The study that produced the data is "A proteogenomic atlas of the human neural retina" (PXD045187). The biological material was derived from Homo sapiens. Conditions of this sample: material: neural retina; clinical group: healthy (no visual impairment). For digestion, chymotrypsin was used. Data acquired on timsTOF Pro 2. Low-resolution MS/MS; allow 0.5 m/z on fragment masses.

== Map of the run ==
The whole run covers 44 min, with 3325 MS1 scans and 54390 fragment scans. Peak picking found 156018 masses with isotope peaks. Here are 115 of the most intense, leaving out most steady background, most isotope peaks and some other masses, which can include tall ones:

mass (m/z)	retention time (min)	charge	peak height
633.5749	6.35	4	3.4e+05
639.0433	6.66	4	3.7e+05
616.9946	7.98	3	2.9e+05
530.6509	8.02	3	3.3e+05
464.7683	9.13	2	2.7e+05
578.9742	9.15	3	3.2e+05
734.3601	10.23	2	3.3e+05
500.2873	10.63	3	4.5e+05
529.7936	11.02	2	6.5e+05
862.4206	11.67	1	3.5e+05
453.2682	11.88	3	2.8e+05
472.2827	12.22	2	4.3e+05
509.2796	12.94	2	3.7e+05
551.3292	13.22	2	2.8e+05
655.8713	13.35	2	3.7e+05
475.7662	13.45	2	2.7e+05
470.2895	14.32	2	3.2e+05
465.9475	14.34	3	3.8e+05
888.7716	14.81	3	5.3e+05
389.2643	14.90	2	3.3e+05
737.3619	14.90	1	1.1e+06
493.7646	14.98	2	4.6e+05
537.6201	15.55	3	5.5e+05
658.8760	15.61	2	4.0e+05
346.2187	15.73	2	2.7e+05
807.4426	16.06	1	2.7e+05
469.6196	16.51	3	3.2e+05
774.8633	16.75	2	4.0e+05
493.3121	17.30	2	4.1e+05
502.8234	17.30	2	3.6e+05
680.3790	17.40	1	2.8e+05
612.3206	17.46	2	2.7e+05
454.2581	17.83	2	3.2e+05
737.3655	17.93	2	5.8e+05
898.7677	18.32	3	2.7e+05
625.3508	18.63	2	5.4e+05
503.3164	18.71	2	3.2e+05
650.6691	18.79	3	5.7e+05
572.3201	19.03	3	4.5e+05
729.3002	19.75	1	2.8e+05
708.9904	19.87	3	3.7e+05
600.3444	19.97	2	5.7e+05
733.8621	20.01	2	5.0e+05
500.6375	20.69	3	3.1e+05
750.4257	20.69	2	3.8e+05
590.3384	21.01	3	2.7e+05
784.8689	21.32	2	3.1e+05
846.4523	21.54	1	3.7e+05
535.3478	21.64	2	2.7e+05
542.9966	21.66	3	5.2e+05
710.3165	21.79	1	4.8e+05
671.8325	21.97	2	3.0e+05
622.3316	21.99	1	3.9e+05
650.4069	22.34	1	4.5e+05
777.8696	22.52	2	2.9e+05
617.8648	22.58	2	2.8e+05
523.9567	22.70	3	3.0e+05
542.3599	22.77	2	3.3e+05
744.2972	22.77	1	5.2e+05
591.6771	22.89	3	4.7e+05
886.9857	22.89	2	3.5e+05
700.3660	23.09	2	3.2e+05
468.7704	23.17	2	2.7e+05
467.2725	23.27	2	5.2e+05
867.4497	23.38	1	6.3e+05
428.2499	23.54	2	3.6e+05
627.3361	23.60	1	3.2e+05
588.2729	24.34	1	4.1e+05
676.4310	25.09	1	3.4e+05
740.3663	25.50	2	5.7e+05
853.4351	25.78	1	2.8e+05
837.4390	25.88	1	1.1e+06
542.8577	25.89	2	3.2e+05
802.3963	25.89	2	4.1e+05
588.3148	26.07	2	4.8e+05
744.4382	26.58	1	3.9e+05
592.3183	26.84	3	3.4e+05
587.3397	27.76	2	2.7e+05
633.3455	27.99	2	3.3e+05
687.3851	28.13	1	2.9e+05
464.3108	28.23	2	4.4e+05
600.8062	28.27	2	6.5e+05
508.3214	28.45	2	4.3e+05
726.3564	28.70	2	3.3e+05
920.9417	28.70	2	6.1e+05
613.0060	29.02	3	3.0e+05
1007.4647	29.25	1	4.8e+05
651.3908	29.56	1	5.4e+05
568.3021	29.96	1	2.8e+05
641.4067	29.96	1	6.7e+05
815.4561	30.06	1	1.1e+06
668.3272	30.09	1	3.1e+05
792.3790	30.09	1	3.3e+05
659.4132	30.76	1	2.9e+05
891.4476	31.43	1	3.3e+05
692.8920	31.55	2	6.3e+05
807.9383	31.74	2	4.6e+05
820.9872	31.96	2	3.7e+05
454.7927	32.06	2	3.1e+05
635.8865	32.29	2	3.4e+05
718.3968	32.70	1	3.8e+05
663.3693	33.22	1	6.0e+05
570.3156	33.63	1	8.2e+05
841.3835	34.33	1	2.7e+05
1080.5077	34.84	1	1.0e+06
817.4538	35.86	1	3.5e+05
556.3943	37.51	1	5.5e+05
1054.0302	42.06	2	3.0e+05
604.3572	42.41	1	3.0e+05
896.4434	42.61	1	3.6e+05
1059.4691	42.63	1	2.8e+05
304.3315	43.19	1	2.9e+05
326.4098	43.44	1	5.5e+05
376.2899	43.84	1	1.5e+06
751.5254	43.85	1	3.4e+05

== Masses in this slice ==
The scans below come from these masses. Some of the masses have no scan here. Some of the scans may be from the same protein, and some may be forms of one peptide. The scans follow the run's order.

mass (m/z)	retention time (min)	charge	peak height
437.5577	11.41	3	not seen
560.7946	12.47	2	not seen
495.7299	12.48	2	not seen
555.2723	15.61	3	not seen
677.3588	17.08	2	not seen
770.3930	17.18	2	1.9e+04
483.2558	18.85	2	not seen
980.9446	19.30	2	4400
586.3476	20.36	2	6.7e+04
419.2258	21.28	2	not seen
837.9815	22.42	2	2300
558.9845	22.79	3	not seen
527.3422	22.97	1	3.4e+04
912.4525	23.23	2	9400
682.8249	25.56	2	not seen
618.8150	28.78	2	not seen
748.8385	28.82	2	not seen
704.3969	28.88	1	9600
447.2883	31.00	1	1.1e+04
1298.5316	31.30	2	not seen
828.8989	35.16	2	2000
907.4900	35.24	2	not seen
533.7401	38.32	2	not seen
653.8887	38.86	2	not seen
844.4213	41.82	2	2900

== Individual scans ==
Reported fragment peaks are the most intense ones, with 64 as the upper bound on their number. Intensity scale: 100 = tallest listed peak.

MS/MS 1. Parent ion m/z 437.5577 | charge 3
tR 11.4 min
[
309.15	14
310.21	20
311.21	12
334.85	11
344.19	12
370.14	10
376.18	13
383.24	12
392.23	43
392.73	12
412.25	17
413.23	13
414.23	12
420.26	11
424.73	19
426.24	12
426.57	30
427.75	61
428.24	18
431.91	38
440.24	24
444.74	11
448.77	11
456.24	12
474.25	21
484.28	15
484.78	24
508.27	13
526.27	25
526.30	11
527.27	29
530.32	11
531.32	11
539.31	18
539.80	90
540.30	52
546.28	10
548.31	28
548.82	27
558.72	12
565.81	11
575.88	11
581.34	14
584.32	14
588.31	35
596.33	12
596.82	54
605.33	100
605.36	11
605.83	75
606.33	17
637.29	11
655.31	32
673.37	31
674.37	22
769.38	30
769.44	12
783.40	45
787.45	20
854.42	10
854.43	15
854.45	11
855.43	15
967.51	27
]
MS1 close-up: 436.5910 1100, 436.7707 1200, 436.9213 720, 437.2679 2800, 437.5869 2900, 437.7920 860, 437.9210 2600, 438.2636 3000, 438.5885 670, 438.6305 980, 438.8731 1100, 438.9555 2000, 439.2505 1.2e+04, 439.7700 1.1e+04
ID: TNQLAKETDKY (near certain, 99%)
Assigned peaks: 310.21: y2, 344.19: b3, 392.23: y6++, 427.75: y7++, 431.91: precursor-H2O+++, 440.24: b4-NH3, 484.28: y8++, 508.27: y4-H2O, 526.27: y4, 548.31: y9++, 605.33: y10++, 655.31: y5, 783.40: y6, 854.43: y7, 967.51: y8

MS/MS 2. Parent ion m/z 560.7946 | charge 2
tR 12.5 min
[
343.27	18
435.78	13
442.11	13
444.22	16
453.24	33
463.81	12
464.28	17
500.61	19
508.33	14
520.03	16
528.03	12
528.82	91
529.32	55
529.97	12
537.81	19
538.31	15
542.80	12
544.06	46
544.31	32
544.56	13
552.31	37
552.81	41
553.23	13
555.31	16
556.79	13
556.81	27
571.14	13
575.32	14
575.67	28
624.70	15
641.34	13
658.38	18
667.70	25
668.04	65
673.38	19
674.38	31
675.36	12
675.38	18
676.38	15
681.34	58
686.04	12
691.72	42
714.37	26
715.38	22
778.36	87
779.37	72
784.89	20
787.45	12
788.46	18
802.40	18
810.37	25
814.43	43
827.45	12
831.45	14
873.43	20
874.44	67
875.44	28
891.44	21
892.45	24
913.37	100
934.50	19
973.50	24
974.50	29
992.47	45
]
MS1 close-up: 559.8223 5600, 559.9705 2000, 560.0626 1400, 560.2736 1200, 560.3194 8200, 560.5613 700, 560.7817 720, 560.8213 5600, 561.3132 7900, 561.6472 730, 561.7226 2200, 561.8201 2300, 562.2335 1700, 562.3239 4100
ID: KTLPKM(+15.99)SGGW (near certain, 99%)
Assigned peaks: 343.27: b3, 681.34: y6, 778.36: y7, 802.40: b7, 873.43: y8-H2O, 891.44: y8, 974.50: y9-H2O, 992.47: y9

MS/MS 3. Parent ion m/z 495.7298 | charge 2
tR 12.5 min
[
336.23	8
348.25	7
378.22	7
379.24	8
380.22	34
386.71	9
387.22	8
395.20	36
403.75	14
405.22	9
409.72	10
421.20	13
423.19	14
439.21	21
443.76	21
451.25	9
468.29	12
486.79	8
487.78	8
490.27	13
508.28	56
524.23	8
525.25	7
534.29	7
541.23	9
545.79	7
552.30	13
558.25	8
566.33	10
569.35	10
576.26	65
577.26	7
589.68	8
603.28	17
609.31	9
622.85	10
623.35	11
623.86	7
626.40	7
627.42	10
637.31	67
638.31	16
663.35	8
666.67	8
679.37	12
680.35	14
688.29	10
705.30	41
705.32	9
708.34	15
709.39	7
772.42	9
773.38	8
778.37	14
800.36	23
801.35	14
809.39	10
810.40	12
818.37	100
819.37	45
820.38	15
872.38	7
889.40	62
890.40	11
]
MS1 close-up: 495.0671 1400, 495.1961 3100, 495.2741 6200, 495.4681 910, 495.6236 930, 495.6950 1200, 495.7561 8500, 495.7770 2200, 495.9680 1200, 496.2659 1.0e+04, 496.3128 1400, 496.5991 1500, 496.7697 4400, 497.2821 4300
ID: TALEHQEY (near certain, 99%)
Assigned peaks: 409.72: y6++, 421.20: y3-H2O, 439.21: y3, 486.79: precursor-H2O++, 534.29: b5-H2O, 552.30: b5, 558.25: y4-H2O, 576.26: y4, 577.26: y4 isotope, 663.35: b6-NH3, 680.35: b6, 688.29: y5-NH3, 705.30: y5, 800.36: y6-H2O, 809.39: b7, 818.37: y6, 819.37: y6 isotope, 872.38: y7-NH3, 889.40: y7, 890.40: y7 isotope

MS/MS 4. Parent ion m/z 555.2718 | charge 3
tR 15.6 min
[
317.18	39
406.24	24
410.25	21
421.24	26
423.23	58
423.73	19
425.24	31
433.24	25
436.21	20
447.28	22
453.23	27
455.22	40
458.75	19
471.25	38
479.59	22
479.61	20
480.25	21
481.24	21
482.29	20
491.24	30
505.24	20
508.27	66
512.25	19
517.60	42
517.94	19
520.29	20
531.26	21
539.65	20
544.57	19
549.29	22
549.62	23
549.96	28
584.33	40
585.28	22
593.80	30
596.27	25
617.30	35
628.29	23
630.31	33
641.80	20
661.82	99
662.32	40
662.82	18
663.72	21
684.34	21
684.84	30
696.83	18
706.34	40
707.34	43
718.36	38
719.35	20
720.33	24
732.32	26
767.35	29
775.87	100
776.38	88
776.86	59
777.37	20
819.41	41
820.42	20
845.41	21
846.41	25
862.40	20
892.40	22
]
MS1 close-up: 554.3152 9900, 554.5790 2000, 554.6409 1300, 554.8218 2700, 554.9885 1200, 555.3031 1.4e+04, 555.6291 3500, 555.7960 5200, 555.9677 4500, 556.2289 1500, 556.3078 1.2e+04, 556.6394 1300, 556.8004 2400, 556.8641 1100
ID: IDLHNHDLGENHHL (very likely, 90%)
Assigned peaks: 406.24: y3, 410.25: y7++, 423.23: b7++, 508.27: b9++, 517.60: y13+++, 520.29: y4, 549.62: precursor-H2O+++, 661.82: y11++, 706.34: y6, 718.36: y12++, 775.87: y13++, 819.41: y7, 820.42: y7 isotope, 845.41: b7

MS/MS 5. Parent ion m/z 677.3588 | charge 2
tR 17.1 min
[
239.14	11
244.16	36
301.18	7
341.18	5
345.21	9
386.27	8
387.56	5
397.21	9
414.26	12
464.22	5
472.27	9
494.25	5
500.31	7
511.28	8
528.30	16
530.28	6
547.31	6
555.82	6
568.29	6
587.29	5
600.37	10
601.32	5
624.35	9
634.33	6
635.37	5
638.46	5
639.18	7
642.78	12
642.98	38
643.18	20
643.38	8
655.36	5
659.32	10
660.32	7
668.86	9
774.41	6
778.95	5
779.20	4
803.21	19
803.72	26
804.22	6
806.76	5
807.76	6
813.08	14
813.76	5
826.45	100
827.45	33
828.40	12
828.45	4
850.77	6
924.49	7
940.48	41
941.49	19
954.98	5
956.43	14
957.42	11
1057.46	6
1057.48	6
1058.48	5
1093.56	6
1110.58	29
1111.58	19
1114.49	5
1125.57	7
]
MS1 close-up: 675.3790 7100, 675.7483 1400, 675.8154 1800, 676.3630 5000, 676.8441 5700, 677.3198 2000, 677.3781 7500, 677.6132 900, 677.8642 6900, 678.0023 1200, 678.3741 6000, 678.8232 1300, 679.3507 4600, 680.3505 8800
ID: VSNLNPERVTPQ (near certain, 99%)
Assigned peaks: 244.16: y2, 301.18: b3, 345.21: y3, 386.27: a4, 397.21: b4-NH3, 414.26: b4, 500.31: a5, 511.28: b5-NH3, 528.30: b5, 600.37: y5, 601.32: y5 isotope, 826.45: y7, 827.45: y7 isotope, 940.48: y8, 941.49: y8 isotope, 1093.56: b10-NH3, 1110.58: b10, 1111.58: b10 isotope

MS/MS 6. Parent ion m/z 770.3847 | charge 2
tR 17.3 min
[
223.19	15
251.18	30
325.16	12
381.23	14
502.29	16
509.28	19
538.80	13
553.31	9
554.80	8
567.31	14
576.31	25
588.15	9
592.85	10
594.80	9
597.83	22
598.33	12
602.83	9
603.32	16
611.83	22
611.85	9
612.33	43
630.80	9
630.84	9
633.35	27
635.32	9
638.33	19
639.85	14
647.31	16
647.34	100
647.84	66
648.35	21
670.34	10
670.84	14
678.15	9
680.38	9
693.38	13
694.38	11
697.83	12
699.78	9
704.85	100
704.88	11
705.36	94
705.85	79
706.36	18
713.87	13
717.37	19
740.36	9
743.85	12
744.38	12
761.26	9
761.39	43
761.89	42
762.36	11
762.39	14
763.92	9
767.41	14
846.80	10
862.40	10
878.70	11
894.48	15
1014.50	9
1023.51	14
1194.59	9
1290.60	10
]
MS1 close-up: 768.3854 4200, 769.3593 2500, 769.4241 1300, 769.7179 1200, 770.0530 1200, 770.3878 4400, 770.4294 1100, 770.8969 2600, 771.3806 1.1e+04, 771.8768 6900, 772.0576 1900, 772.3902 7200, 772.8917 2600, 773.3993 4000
ID: HIEQGKTVEEAADL (very likely, 90%)
Assigned peaks: 223.19: a2, 251.18: b2, 647.34: y6, 693.38: b6, 704.85: b13++, 761.39: precursor-H2O++, 1014.50: y10-H2O

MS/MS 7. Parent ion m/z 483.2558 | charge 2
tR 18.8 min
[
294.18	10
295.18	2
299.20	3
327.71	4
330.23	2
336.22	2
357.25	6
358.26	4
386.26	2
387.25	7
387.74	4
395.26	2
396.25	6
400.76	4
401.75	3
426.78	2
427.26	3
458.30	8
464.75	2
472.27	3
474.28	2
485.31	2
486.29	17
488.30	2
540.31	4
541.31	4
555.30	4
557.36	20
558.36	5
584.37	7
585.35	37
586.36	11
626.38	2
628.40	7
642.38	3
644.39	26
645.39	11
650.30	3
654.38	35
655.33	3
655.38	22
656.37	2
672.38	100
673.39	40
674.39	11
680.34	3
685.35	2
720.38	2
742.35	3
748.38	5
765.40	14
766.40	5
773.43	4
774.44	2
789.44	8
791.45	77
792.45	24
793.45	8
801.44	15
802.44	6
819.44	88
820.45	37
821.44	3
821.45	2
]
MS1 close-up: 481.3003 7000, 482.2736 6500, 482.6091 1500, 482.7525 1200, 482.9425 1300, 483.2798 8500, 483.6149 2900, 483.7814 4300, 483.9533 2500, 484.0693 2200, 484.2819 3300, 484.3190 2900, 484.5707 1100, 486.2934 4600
ID: SIREVSFQ (near certain, 99%)
Assigned peaks: 294.18: y2, 357.25: b3, 458.30: a4, 486.29: b4, 557.36: a5, 585.35: b5, 586.36: b5 isotope, 644.39: a6, 654.38: b6-H2O, 672.38: b6, 673.39: b6 isotope, 748.38: y6-NH3, 765.40: y6, 766.40: y6 isotope, 801.44: b7-H2O, 819.44: b7, 820.45: b7 isotope

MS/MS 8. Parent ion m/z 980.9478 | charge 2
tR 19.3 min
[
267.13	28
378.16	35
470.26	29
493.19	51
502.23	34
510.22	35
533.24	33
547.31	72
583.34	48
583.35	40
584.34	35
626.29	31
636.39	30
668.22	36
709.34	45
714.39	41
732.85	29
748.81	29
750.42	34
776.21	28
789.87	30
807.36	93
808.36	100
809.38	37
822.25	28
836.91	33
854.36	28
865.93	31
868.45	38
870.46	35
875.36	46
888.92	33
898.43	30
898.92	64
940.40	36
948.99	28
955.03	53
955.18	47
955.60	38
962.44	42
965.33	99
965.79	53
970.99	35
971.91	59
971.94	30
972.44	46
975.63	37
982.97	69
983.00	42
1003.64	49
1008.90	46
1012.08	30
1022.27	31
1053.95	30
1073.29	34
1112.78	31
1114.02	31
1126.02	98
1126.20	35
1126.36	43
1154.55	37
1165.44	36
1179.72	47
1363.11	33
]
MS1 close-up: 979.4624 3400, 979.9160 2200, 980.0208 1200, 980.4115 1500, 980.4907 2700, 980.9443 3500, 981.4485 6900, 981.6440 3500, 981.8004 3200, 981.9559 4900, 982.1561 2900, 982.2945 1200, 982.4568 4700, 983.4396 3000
ID: TRPDLPSGDSQPSLDQTM(+15.99) (very likely, 90%)
Assigned peaks: 267.13: y2, 470.26: b4, 510.22: y4, 583.34: b5, 750.42: b7-NH3, 807.36: y7, 971.91: precursor-H2O++, 1022.27: y9, 1154.55: b11

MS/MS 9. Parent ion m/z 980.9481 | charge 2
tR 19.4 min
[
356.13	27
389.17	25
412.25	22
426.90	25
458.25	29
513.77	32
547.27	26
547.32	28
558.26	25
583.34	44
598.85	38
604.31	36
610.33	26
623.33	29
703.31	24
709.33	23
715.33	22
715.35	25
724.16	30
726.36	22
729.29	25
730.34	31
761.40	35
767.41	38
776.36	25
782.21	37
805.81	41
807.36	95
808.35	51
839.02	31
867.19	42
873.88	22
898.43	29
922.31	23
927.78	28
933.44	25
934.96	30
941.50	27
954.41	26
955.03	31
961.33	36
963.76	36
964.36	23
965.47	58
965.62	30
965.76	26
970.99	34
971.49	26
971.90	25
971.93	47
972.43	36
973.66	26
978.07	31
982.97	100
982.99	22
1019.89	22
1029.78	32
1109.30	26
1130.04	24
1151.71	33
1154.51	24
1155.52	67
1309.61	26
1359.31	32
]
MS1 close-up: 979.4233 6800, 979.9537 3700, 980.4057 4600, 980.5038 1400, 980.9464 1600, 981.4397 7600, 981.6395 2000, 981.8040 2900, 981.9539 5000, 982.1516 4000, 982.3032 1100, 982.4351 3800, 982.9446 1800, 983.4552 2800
Same precursor as scan 8 and at about the same time. Shared peaks include scan 8's b5, b11 and y7.
ID: TRPDLPSGDSQPSLDQTM(+15.99) (likely, 80%)
Assigned peaks: 513.77: b10++, 583.34: b5, 623.33: y5, 767.41: b7, 807.36: y7, 808.35: y7 isotope, 971.93: precursor-H2O++, 1154.51: b11

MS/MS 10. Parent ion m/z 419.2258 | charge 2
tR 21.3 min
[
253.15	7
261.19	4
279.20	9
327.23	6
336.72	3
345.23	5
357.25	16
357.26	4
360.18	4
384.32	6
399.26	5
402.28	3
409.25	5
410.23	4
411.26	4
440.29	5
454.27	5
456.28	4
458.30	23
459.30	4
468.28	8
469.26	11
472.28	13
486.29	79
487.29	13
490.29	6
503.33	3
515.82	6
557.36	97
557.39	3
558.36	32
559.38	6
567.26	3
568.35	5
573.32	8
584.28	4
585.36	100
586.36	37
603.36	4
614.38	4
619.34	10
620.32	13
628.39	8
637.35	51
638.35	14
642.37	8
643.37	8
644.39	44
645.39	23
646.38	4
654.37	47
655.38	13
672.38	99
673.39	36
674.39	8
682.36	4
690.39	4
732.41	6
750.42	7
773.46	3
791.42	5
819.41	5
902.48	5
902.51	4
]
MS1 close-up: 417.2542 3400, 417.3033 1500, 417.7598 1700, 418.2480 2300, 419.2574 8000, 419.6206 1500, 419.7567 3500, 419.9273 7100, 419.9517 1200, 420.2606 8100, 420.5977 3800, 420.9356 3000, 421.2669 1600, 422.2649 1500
Relative to scan 7, this peptide measures about 128.06 Da lighter. Recurring here: that scan's b3, b4, b5 and b6. Shifted by that mass: that scan's y6 to 637.35 (y5 here).
ID: SIREVSF (near certain, 99%)
Assigned peaks: 253.15: y2, 357.25: b3, 458.30: a4, 468.28: b4-H2O, 469.26: b4-NH3, 486.29: b4, 487.29: b4 isotope, 557.39: a5, 567.26: b5-H2O, 568.35: b5-NH3, 585.36: b5, 586.36: b5 isotope, 619.34: y5-H2O, 620.32: y5-NH3, 637.35: y5, 638.35: y5 isotope, 654.37: b6-H2O, 672.38: b6, 673.39: b6 isotope, 732.41: y6-H2O, 750.42: y6

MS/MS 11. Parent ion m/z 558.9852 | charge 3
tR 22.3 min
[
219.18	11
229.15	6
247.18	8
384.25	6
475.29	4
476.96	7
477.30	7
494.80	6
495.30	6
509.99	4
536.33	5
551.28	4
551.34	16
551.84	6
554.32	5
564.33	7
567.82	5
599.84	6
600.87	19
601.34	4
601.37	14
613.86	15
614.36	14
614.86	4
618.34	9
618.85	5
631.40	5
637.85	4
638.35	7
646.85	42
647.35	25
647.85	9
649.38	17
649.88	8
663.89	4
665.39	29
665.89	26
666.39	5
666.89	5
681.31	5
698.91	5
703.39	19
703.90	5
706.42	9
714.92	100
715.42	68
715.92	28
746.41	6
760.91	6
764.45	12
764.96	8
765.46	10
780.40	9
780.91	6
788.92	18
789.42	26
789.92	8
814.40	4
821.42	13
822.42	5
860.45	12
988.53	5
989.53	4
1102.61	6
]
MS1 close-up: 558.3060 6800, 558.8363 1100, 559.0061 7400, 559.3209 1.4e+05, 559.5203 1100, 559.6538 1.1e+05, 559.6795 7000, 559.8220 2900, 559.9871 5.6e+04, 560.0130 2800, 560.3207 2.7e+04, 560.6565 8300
ID: FVVEVIKNDDGKKAL (near certain, 99%)
Assigned peaks: 219.18: a2, 229.15: b2-H2O, 247.18: b2, 475.29: b4, 494.80: y9++, 551.34: y10++, 600.87: y11++, 614.36: y6-NH3, 631.40: y6, 665.39: y12++, 714.92: y13++, 746.41: y7, 764.45: y14++, 860.45: y8, 988.53: y9, 989.53: y9 isotope

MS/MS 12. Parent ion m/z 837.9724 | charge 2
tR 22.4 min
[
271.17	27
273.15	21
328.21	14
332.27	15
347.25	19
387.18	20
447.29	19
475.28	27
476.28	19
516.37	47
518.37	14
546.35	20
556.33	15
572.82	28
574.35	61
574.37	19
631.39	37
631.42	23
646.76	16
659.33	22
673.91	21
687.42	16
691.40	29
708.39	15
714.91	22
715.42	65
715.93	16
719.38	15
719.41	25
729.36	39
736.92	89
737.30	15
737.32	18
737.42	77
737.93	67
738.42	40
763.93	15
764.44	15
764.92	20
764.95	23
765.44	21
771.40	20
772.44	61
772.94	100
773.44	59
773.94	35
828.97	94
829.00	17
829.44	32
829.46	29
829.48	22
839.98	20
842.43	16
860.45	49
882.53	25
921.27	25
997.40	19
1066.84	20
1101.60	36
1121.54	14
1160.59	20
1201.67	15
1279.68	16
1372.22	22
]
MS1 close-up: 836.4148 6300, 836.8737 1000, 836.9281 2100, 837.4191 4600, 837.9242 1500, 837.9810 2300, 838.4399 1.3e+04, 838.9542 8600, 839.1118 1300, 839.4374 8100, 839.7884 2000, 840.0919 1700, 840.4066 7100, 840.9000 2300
Same neutral mass as scan 11, in a different charge state and at about the same time. Shared peaks include scan 11's b4, y6, y8, y13++ and y14++.
ID: FVVEVIKNDDGKKAL (near certain, 99%)
Assigned peaks: 328.21: b3-H2O, 447.29: a4, 475.28: b4, 516.37: y5, 546.35: a5, 556.33: b5-H2O, 574.35: b5, 631.39: y6, 659.33: a6, 687.42: b6, 714.91: y13++, 729.36: y7-NH3, 736.92: b13++, 764.44: y14++, 772.44: b14++, 828.97: precursor-H2O++, 842.43: y8-H2O, 860.45: y8, 1101.60: y10

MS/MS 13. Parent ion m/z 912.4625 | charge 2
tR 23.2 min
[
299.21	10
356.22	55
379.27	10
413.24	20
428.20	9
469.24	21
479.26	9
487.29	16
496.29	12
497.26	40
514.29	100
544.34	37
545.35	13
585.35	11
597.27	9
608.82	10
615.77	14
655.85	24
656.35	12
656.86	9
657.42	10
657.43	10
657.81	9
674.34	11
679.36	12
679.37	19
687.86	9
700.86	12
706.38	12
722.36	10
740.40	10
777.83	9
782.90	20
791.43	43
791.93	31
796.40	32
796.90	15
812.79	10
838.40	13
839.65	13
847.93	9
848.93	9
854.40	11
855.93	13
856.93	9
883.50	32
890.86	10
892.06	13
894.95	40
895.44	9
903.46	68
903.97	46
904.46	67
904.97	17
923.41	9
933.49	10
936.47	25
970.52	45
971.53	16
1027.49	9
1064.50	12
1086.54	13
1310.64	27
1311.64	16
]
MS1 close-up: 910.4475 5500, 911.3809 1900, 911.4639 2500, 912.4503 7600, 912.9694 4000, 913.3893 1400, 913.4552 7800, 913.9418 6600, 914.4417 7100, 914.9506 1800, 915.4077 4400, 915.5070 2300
ID: NQLGTPQDSPELRQQL (near certain, 99%)
Assigned peaks: 356.22: b3, 413.24: b4, 496.29: b5-H2O, 497.26: b5-NH3, 514.29: b5, 544.34: y4, 545.35: y4 isotope, 655.85: y11++, 657.42: y5, 706.38: y12++, 722.36: b7-NH3, 791.43: y14++, 854.40: b8, 883.50: y7, 903.46: precursor-H2O++, 923.41: b9-H2O, 970.52: y8, 971.53: y8 isotope, 1310.64: y11, 1311.64: y11 isotope

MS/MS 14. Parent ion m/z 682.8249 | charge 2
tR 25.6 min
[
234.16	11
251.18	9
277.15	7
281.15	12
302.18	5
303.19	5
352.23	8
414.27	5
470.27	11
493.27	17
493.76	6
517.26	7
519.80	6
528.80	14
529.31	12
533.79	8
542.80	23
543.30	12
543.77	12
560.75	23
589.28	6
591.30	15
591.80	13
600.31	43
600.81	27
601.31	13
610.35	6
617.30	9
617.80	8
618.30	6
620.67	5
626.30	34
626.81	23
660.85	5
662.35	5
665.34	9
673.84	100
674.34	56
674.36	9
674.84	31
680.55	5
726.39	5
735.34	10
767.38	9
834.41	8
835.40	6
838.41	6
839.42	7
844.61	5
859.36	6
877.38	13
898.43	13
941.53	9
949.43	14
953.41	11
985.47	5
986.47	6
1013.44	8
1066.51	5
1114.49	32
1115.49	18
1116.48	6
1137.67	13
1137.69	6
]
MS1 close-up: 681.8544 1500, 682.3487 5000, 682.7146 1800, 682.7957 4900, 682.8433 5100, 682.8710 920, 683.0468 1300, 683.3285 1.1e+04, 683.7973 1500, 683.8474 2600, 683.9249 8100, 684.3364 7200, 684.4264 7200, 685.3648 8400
ID: LHTDGDKAFVDF (near certain, 99%)
Assigned peaks: 251.18: b2, 281.15: y2, 352.23: b3, 493.27: b9++, 542.80: b10++, 600.31: b11++, 626.30: y11++, 673.84: precursor-H2O++, 726.39: y6, 767.38: b7, 838.41: b8, 898.43: y8, 985.47: b9, 1013.44: y9, 1066.51: b10-H2O, 1114.49: y10, 1115.49: y10 isotope

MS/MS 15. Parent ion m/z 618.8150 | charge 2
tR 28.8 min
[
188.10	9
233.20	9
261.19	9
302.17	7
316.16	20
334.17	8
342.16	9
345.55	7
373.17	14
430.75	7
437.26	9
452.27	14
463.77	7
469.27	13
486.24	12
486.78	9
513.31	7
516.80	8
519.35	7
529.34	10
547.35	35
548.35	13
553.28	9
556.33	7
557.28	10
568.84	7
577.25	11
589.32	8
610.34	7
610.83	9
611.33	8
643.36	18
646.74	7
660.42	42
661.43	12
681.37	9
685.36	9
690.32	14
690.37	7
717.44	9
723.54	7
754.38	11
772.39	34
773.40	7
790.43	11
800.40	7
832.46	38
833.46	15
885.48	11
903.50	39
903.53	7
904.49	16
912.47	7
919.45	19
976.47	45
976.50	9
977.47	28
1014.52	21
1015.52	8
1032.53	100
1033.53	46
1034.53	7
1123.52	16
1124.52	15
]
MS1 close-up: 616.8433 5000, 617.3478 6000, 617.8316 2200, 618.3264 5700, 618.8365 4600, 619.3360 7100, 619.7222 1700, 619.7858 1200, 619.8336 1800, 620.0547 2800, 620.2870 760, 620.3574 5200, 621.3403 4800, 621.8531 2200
ID: IFSKAIGDAEW (near certain, 99%)
Assigned peaks: 188.10: y1-NH3, 233.20: a2, 261.19: b2, 316.16: y2-H2O, 334.17: y2, 452.27: b9++, 516.80: b10++, 519.35: a5, 529.34: b5-H2O, 547.35: b5, 548.35: b5 isotope, 577.25: y5, 643.36: b6-NH3, 660.42: b6, 661.43: b6 isotope, 690.32: y6, 717.44: b7, 832.46: b8, 833.46: b8 isotope, 885.48: b9-H2O, 903.50: b9, 976.47: y9, 1014.52: b10-H2O, 1032.53: b10, 1033.53: b10 isotope, 1123.52: y10

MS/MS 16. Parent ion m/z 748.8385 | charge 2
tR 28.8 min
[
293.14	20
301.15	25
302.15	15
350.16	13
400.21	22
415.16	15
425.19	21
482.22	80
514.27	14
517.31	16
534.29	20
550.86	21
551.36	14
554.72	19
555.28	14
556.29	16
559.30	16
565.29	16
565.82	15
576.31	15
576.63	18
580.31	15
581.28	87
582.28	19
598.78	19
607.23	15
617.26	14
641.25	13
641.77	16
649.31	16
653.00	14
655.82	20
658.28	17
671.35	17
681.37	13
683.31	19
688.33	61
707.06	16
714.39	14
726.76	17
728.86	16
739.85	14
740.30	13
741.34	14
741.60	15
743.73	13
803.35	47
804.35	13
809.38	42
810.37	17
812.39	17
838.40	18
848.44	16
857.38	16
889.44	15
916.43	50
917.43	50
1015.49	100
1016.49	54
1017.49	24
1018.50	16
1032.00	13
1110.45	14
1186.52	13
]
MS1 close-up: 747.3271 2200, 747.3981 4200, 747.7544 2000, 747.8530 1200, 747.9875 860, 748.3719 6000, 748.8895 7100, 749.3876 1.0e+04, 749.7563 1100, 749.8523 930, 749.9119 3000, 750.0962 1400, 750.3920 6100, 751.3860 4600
ID: SDKDLEDIVGGGEY (near certain, 99%)
Assigned peaks: 293.14: y2-H2O, 350.16: y3-H2O, 425.19: y4, 482.22: y5, 559.30: b5, 581.28: y6, 582.28: y6 isotope, 671.35: b6-NH3, 688.33: b6, 739.85: precursor-H2O++, 803.35: b7, 804.35: b7 isotope, 809.38: y8, 810.37: y8 isotope, 916.43: b8, 1015.49: b9, 1016.49: b9 isotope, 1186.52: b12

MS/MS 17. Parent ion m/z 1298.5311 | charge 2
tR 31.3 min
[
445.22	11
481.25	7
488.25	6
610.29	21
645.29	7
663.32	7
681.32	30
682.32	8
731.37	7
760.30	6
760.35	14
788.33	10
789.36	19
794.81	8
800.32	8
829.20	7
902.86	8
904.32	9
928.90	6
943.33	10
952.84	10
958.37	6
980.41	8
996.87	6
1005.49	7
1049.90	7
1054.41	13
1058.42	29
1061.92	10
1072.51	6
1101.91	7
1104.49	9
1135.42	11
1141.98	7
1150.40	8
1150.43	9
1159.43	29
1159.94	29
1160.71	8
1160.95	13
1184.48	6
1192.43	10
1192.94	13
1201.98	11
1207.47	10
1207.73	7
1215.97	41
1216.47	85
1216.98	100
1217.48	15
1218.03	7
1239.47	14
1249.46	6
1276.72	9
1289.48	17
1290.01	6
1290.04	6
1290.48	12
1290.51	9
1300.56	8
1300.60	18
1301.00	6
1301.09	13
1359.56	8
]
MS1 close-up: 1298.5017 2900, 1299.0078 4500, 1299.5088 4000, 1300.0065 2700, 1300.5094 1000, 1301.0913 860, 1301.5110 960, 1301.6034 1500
ID: VLDC(+57.02)HYPEDEVGQEDEAESDIF (near certain, 99%)
Assigned peaks: 481.25: y4, 488.25: b4, 610.29: y5, 663.32: y6-H2O, 681.32: y6, 682.32: y6 isotope, 760.35: a6, 788.33: b6, 1054.41: y9, 1058.42: b18++, 1135.42: y19++, 1159.43: b20++, 1192.94: y20++, 1216.47: b21++, 1239.47: y11, 1289.48: precursor-H2O++

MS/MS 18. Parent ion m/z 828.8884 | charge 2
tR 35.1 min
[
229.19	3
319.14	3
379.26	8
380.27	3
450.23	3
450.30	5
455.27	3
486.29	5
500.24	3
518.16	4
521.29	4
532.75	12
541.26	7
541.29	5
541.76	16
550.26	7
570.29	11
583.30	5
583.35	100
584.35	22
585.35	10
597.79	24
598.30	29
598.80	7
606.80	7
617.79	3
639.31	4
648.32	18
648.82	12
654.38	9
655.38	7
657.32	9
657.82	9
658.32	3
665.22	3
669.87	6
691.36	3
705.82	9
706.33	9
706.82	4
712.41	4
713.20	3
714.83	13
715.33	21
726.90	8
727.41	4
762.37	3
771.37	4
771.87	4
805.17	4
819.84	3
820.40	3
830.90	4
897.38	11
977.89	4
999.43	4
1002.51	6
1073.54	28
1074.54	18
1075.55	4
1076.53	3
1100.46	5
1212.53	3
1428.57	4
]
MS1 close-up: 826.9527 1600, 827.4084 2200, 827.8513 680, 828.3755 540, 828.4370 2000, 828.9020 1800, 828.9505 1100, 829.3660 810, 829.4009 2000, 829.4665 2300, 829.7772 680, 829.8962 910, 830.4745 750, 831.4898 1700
ID: HFGIDPDDTTITDLP (near certain, 98%)
Assigned peaks: 229.19: y2, 455.27: b4, 570.29: b5, 639.31: a6, 657.32: b12++, 714.83: b13++, 819.84: precursor-H2O++, 897.38: b8, 1212.53: b11, 1428.57: b13

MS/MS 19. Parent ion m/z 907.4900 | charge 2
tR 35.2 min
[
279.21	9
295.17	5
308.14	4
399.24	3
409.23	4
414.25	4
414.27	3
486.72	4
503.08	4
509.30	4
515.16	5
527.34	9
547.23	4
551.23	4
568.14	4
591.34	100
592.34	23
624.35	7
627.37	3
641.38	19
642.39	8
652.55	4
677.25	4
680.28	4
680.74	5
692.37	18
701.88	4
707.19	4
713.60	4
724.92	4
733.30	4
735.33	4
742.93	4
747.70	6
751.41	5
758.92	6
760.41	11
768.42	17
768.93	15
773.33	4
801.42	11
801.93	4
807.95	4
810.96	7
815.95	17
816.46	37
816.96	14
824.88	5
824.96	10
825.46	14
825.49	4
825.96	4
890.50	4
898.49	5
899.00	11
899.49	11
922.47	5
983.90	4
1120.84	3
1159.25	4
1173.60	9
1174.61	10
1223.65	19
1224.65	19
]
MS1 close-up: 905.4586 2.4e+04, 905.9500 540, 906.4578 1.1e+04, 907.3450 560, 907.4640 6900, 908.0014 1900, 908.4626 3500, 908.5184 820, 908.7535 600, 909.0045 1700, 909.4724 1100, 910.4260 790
ID: LVSNLNPERVTPQSLF (near certain, 99%)
Assigned peaks: 279.21: y2, 414.25: b4, 509.30: b5-H2O, 527.34: b5, 591.34: y5, 592.34: y5 isotope, 624.35: b6-NH3, 641.38: b6, 642.39: b6 isotope, 692.37: y6, 768.42: b14++, 801.42: y14++, 824.96: b15++, 898.49: precursor-H2O++, 1173.60: y10, 1223.65: b11

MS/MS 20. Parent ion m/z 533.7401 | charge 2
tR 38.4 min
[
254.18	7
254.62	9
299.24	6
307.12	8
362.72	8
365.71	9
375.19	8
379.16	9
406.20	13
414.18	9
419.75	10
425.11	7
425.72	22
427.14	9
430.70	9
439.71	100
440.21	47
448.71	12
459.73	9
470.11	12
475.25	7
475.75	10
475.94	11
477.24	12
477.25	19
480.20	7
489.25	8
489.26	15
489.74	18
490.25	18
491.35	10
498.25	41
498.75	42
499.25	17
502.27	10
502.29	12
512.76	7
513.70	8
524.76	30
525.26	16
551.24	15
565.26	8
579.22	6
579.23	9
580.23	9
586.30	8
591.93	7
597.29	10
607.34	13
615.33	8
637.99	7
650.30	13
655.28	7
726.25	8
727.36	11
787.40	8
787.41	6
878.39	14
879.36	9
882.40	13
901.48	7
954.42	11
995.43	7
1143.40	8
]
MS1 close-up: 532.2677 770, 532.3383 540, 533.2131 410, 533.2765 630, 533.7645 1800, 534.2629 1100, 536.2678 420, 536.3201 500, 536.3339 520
ID: not identified

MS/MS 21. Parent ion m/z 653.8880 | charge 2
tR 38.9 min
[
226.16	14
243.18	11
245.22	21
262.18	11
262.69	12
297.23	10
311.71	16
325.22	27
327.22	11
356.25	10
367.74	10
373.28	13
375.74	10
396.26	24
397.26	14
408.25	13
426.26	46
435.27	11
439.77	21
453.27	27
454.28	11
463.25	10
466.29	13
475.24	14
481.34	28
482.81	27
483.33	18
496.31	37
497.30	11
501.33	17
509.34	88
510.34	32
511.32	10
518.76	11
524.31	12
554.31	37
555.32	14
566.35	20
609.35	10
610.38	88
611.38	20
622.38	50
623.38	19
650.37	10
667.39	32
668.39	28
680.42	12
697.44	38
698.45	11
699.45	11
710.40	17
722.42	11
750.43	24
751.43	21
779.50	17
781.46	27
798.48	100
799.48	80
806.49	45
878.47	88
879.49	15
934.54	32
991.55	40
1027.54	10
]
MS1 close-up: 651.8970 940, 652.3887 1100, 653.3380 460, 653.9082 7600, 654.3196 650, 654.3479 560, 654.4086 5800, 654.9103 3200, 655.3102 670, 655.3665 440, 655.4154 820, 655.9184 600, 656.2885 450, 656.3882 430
ID: ALPAGVTPVQQIL (very likely, 90%)
Assigned peaks: 245.22: y2, 325.22: a4, 356.25: y3-NH3, 373.28: y3, 481.34: a6, 483.33: y4-H2O, 501.33: y4, 509.34: b6, 510.34: b6 isotope, 610.38: b7, 611.38: b7 isotope, 680.42: y6-NH3, 697.44: y6, 698.45: y6 isotope, 781.46: y7-NH3, 798.48: y7, 806.49: b9, 934.54: b10

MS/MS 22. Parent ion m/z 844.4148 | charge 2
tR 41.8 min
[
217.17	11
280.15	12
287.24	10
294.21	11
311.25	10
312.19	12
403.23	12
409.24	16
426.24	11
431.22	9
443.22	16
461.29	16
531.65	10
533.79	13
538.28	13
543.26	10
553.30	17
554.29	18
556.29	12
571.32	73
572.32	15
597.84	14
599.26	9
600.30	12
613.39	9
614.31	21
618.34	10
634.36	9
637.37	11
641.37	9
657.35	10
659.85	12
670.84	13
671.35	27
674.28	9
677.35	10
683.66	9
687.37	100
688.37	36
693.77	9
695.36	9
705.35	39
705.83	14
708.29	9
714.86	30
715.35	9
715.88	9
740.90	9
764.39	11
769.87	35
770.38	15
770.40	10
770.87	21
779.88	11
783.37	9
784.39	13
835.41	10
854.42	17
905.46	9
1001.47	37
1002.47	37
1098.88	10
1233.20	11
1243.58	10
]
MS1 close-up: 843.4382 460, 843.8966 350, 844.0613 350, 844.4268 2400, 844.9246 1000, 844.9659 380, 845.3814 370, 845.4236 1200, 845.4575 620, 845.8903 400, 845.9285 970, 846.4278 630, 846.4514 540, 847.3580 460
ID: KMPDVPDAFPELSEL (near certain, 99%)
Assigned peaks: 443.22: y4-H2O, 461.29: y4, 543.26: a5, 553.30: b5-H2O, 554.29: b5-NH3, 571.32: b5, 687.37: y6, 688.37: y6 isotope, 783.37: b7, 835.41: precursor-H2O++, 854.42: b8, 905.46: y8, 1001.47: b9

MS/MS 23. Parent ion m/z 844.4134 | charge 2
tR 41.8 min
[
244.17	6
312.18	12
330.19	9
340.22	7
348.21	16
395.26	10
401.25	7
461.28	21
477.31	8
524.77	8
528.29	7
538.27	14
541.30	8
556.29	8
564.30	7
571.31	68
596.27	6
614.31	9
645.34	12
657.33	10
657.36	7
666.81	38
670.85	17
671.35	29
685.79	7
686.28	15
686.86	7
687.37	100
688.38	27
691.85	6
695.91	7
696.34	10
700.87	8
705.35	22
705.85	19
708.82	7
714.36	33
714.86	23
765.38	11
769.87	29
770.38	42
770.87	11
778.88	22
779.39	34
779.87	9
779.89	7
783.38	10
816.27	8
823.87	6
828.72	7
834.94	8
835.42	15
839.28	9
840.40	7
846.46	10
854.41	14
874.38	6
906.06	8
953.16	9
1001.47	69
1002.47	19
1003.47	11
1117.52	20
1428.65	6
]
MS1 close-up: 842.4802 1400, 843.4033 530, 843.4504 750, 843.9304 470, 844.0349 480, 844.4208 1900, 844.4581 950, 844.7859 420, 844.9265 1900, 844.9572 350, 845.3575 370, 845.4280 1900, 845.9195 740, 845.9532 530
Same precursor as scan 22 and at about the same time. Recurring here: scan 22's b5, b7, b8, b9, y4 and y6.
ID: KMPDVPDAFPELSEL (near certain, 99%)
Assigned peaks: 244.17: y2-NH3, 330.19: y3-H2O, 340.22: b3-NH3, 348.21: y3, 461.28: y4, 571.31: b5, 614.31: b11++, 670.85: b12++, 687.37: y6, 688.38: y6 isotope, 714.36: b13++, 765.38: b7-H2O, 778.88: b14++, 783.38: b7, 835.42: precursor-H2O++, 854.41: b8, 1001.47: b9, 1117.52: y10, 1428.65: y13

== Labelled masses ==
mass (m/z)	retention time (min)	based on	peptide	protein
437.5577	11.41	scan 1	TNQLAKETDKY	STX7
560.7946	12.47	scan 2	KTLPKM(+15.99)SGGW	C1QBP
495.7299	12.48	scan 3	TALEHQEY	C1QBP
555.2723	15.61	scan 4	IDLHNHDLGENHHL	PTBP1
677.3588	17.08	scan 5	VSNLNPERVTPQ	PTBP1
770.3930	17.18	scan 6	HIEQGKTVEEAADL	ASRGL1
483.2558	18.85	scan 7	SIREVSFQ	C1QBP
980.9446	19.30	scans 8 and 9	TRPDLPSGDSQPSLDQTM(+15.99)	PTBP1
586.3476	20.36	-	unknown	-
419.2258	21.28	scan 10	SIREVSF	C1QBP
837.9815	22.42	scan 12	FVVEVIKNDDGKKAL	C1QBP
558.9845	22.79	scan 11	FVVEVIKNDDGKKAL	C1QBP
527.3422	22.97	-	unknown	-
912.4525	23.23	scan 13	NQLGTPQDSPELRQQL	STX7
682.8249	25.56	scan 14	LHTDGDKAFVDF	C1QBP
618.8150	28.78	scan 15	IFSKAIGDAEW	GTF2A1
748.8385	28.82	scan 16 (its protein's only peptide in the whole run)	SDKDLEDIVGGGEY	CD99L2 (rests on one peptide)
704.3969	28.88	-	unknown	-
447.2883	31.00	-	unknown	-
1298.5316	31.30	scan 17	VLDC(+57.02)HYPEDEVGQEDEAESDIF	C1QBP
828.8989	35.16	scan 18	HFGIDPDDTTITDLP	ASRGL1
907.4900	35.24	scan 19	LVSNLNPERVTPQSLF	PTBP1
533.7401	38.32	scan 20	unknown	-
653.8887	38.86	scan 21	ALPAGVTPVQQIL	GTF2A1
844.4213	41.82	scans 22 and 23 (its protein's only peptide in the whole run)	KMPDVPDAFPELSEL	VPS37A (rests on one peptide)

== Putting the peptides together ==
- Scans 1 and 13: 2 peptides of Syntaxin-7 (STX7, O15400). These scans cover residues 37-52 and 59-69 of its 261 residues.
- Scans 2, 3, 7, 10, 11, 12, 14 and 17: 7 peptides of Complement component 1 Q subcomponent-binding protein, mitochondrial (C1QBP, Q07021). These scans cover residues 74-85, 100-109, 168-212 and 261-268 of its 282 residues.
- Scans 4, 5, 8 and 19: 4 peptides of Polypyrimidine tract-binding protein 1 (PTBP1, P26599). These scans cover residues 276-293, 366-381 and 535-548 of its 557 residues. Scan 9 may belong here too.
- Scans 6 and 18: 2 peptides of Isoaspartyl peptidase/L-asparaginase (ASRGL1, Q7L266). These scans cover residues 237-250 and 294-308 of its 308 residues.
- Scans 15 and 21: 2 peptides of Transcription initiation factor IIA subunit 1 (GTF2A1, P52655). These scans cover residues 144-156 and 366-376 of its 376 residues.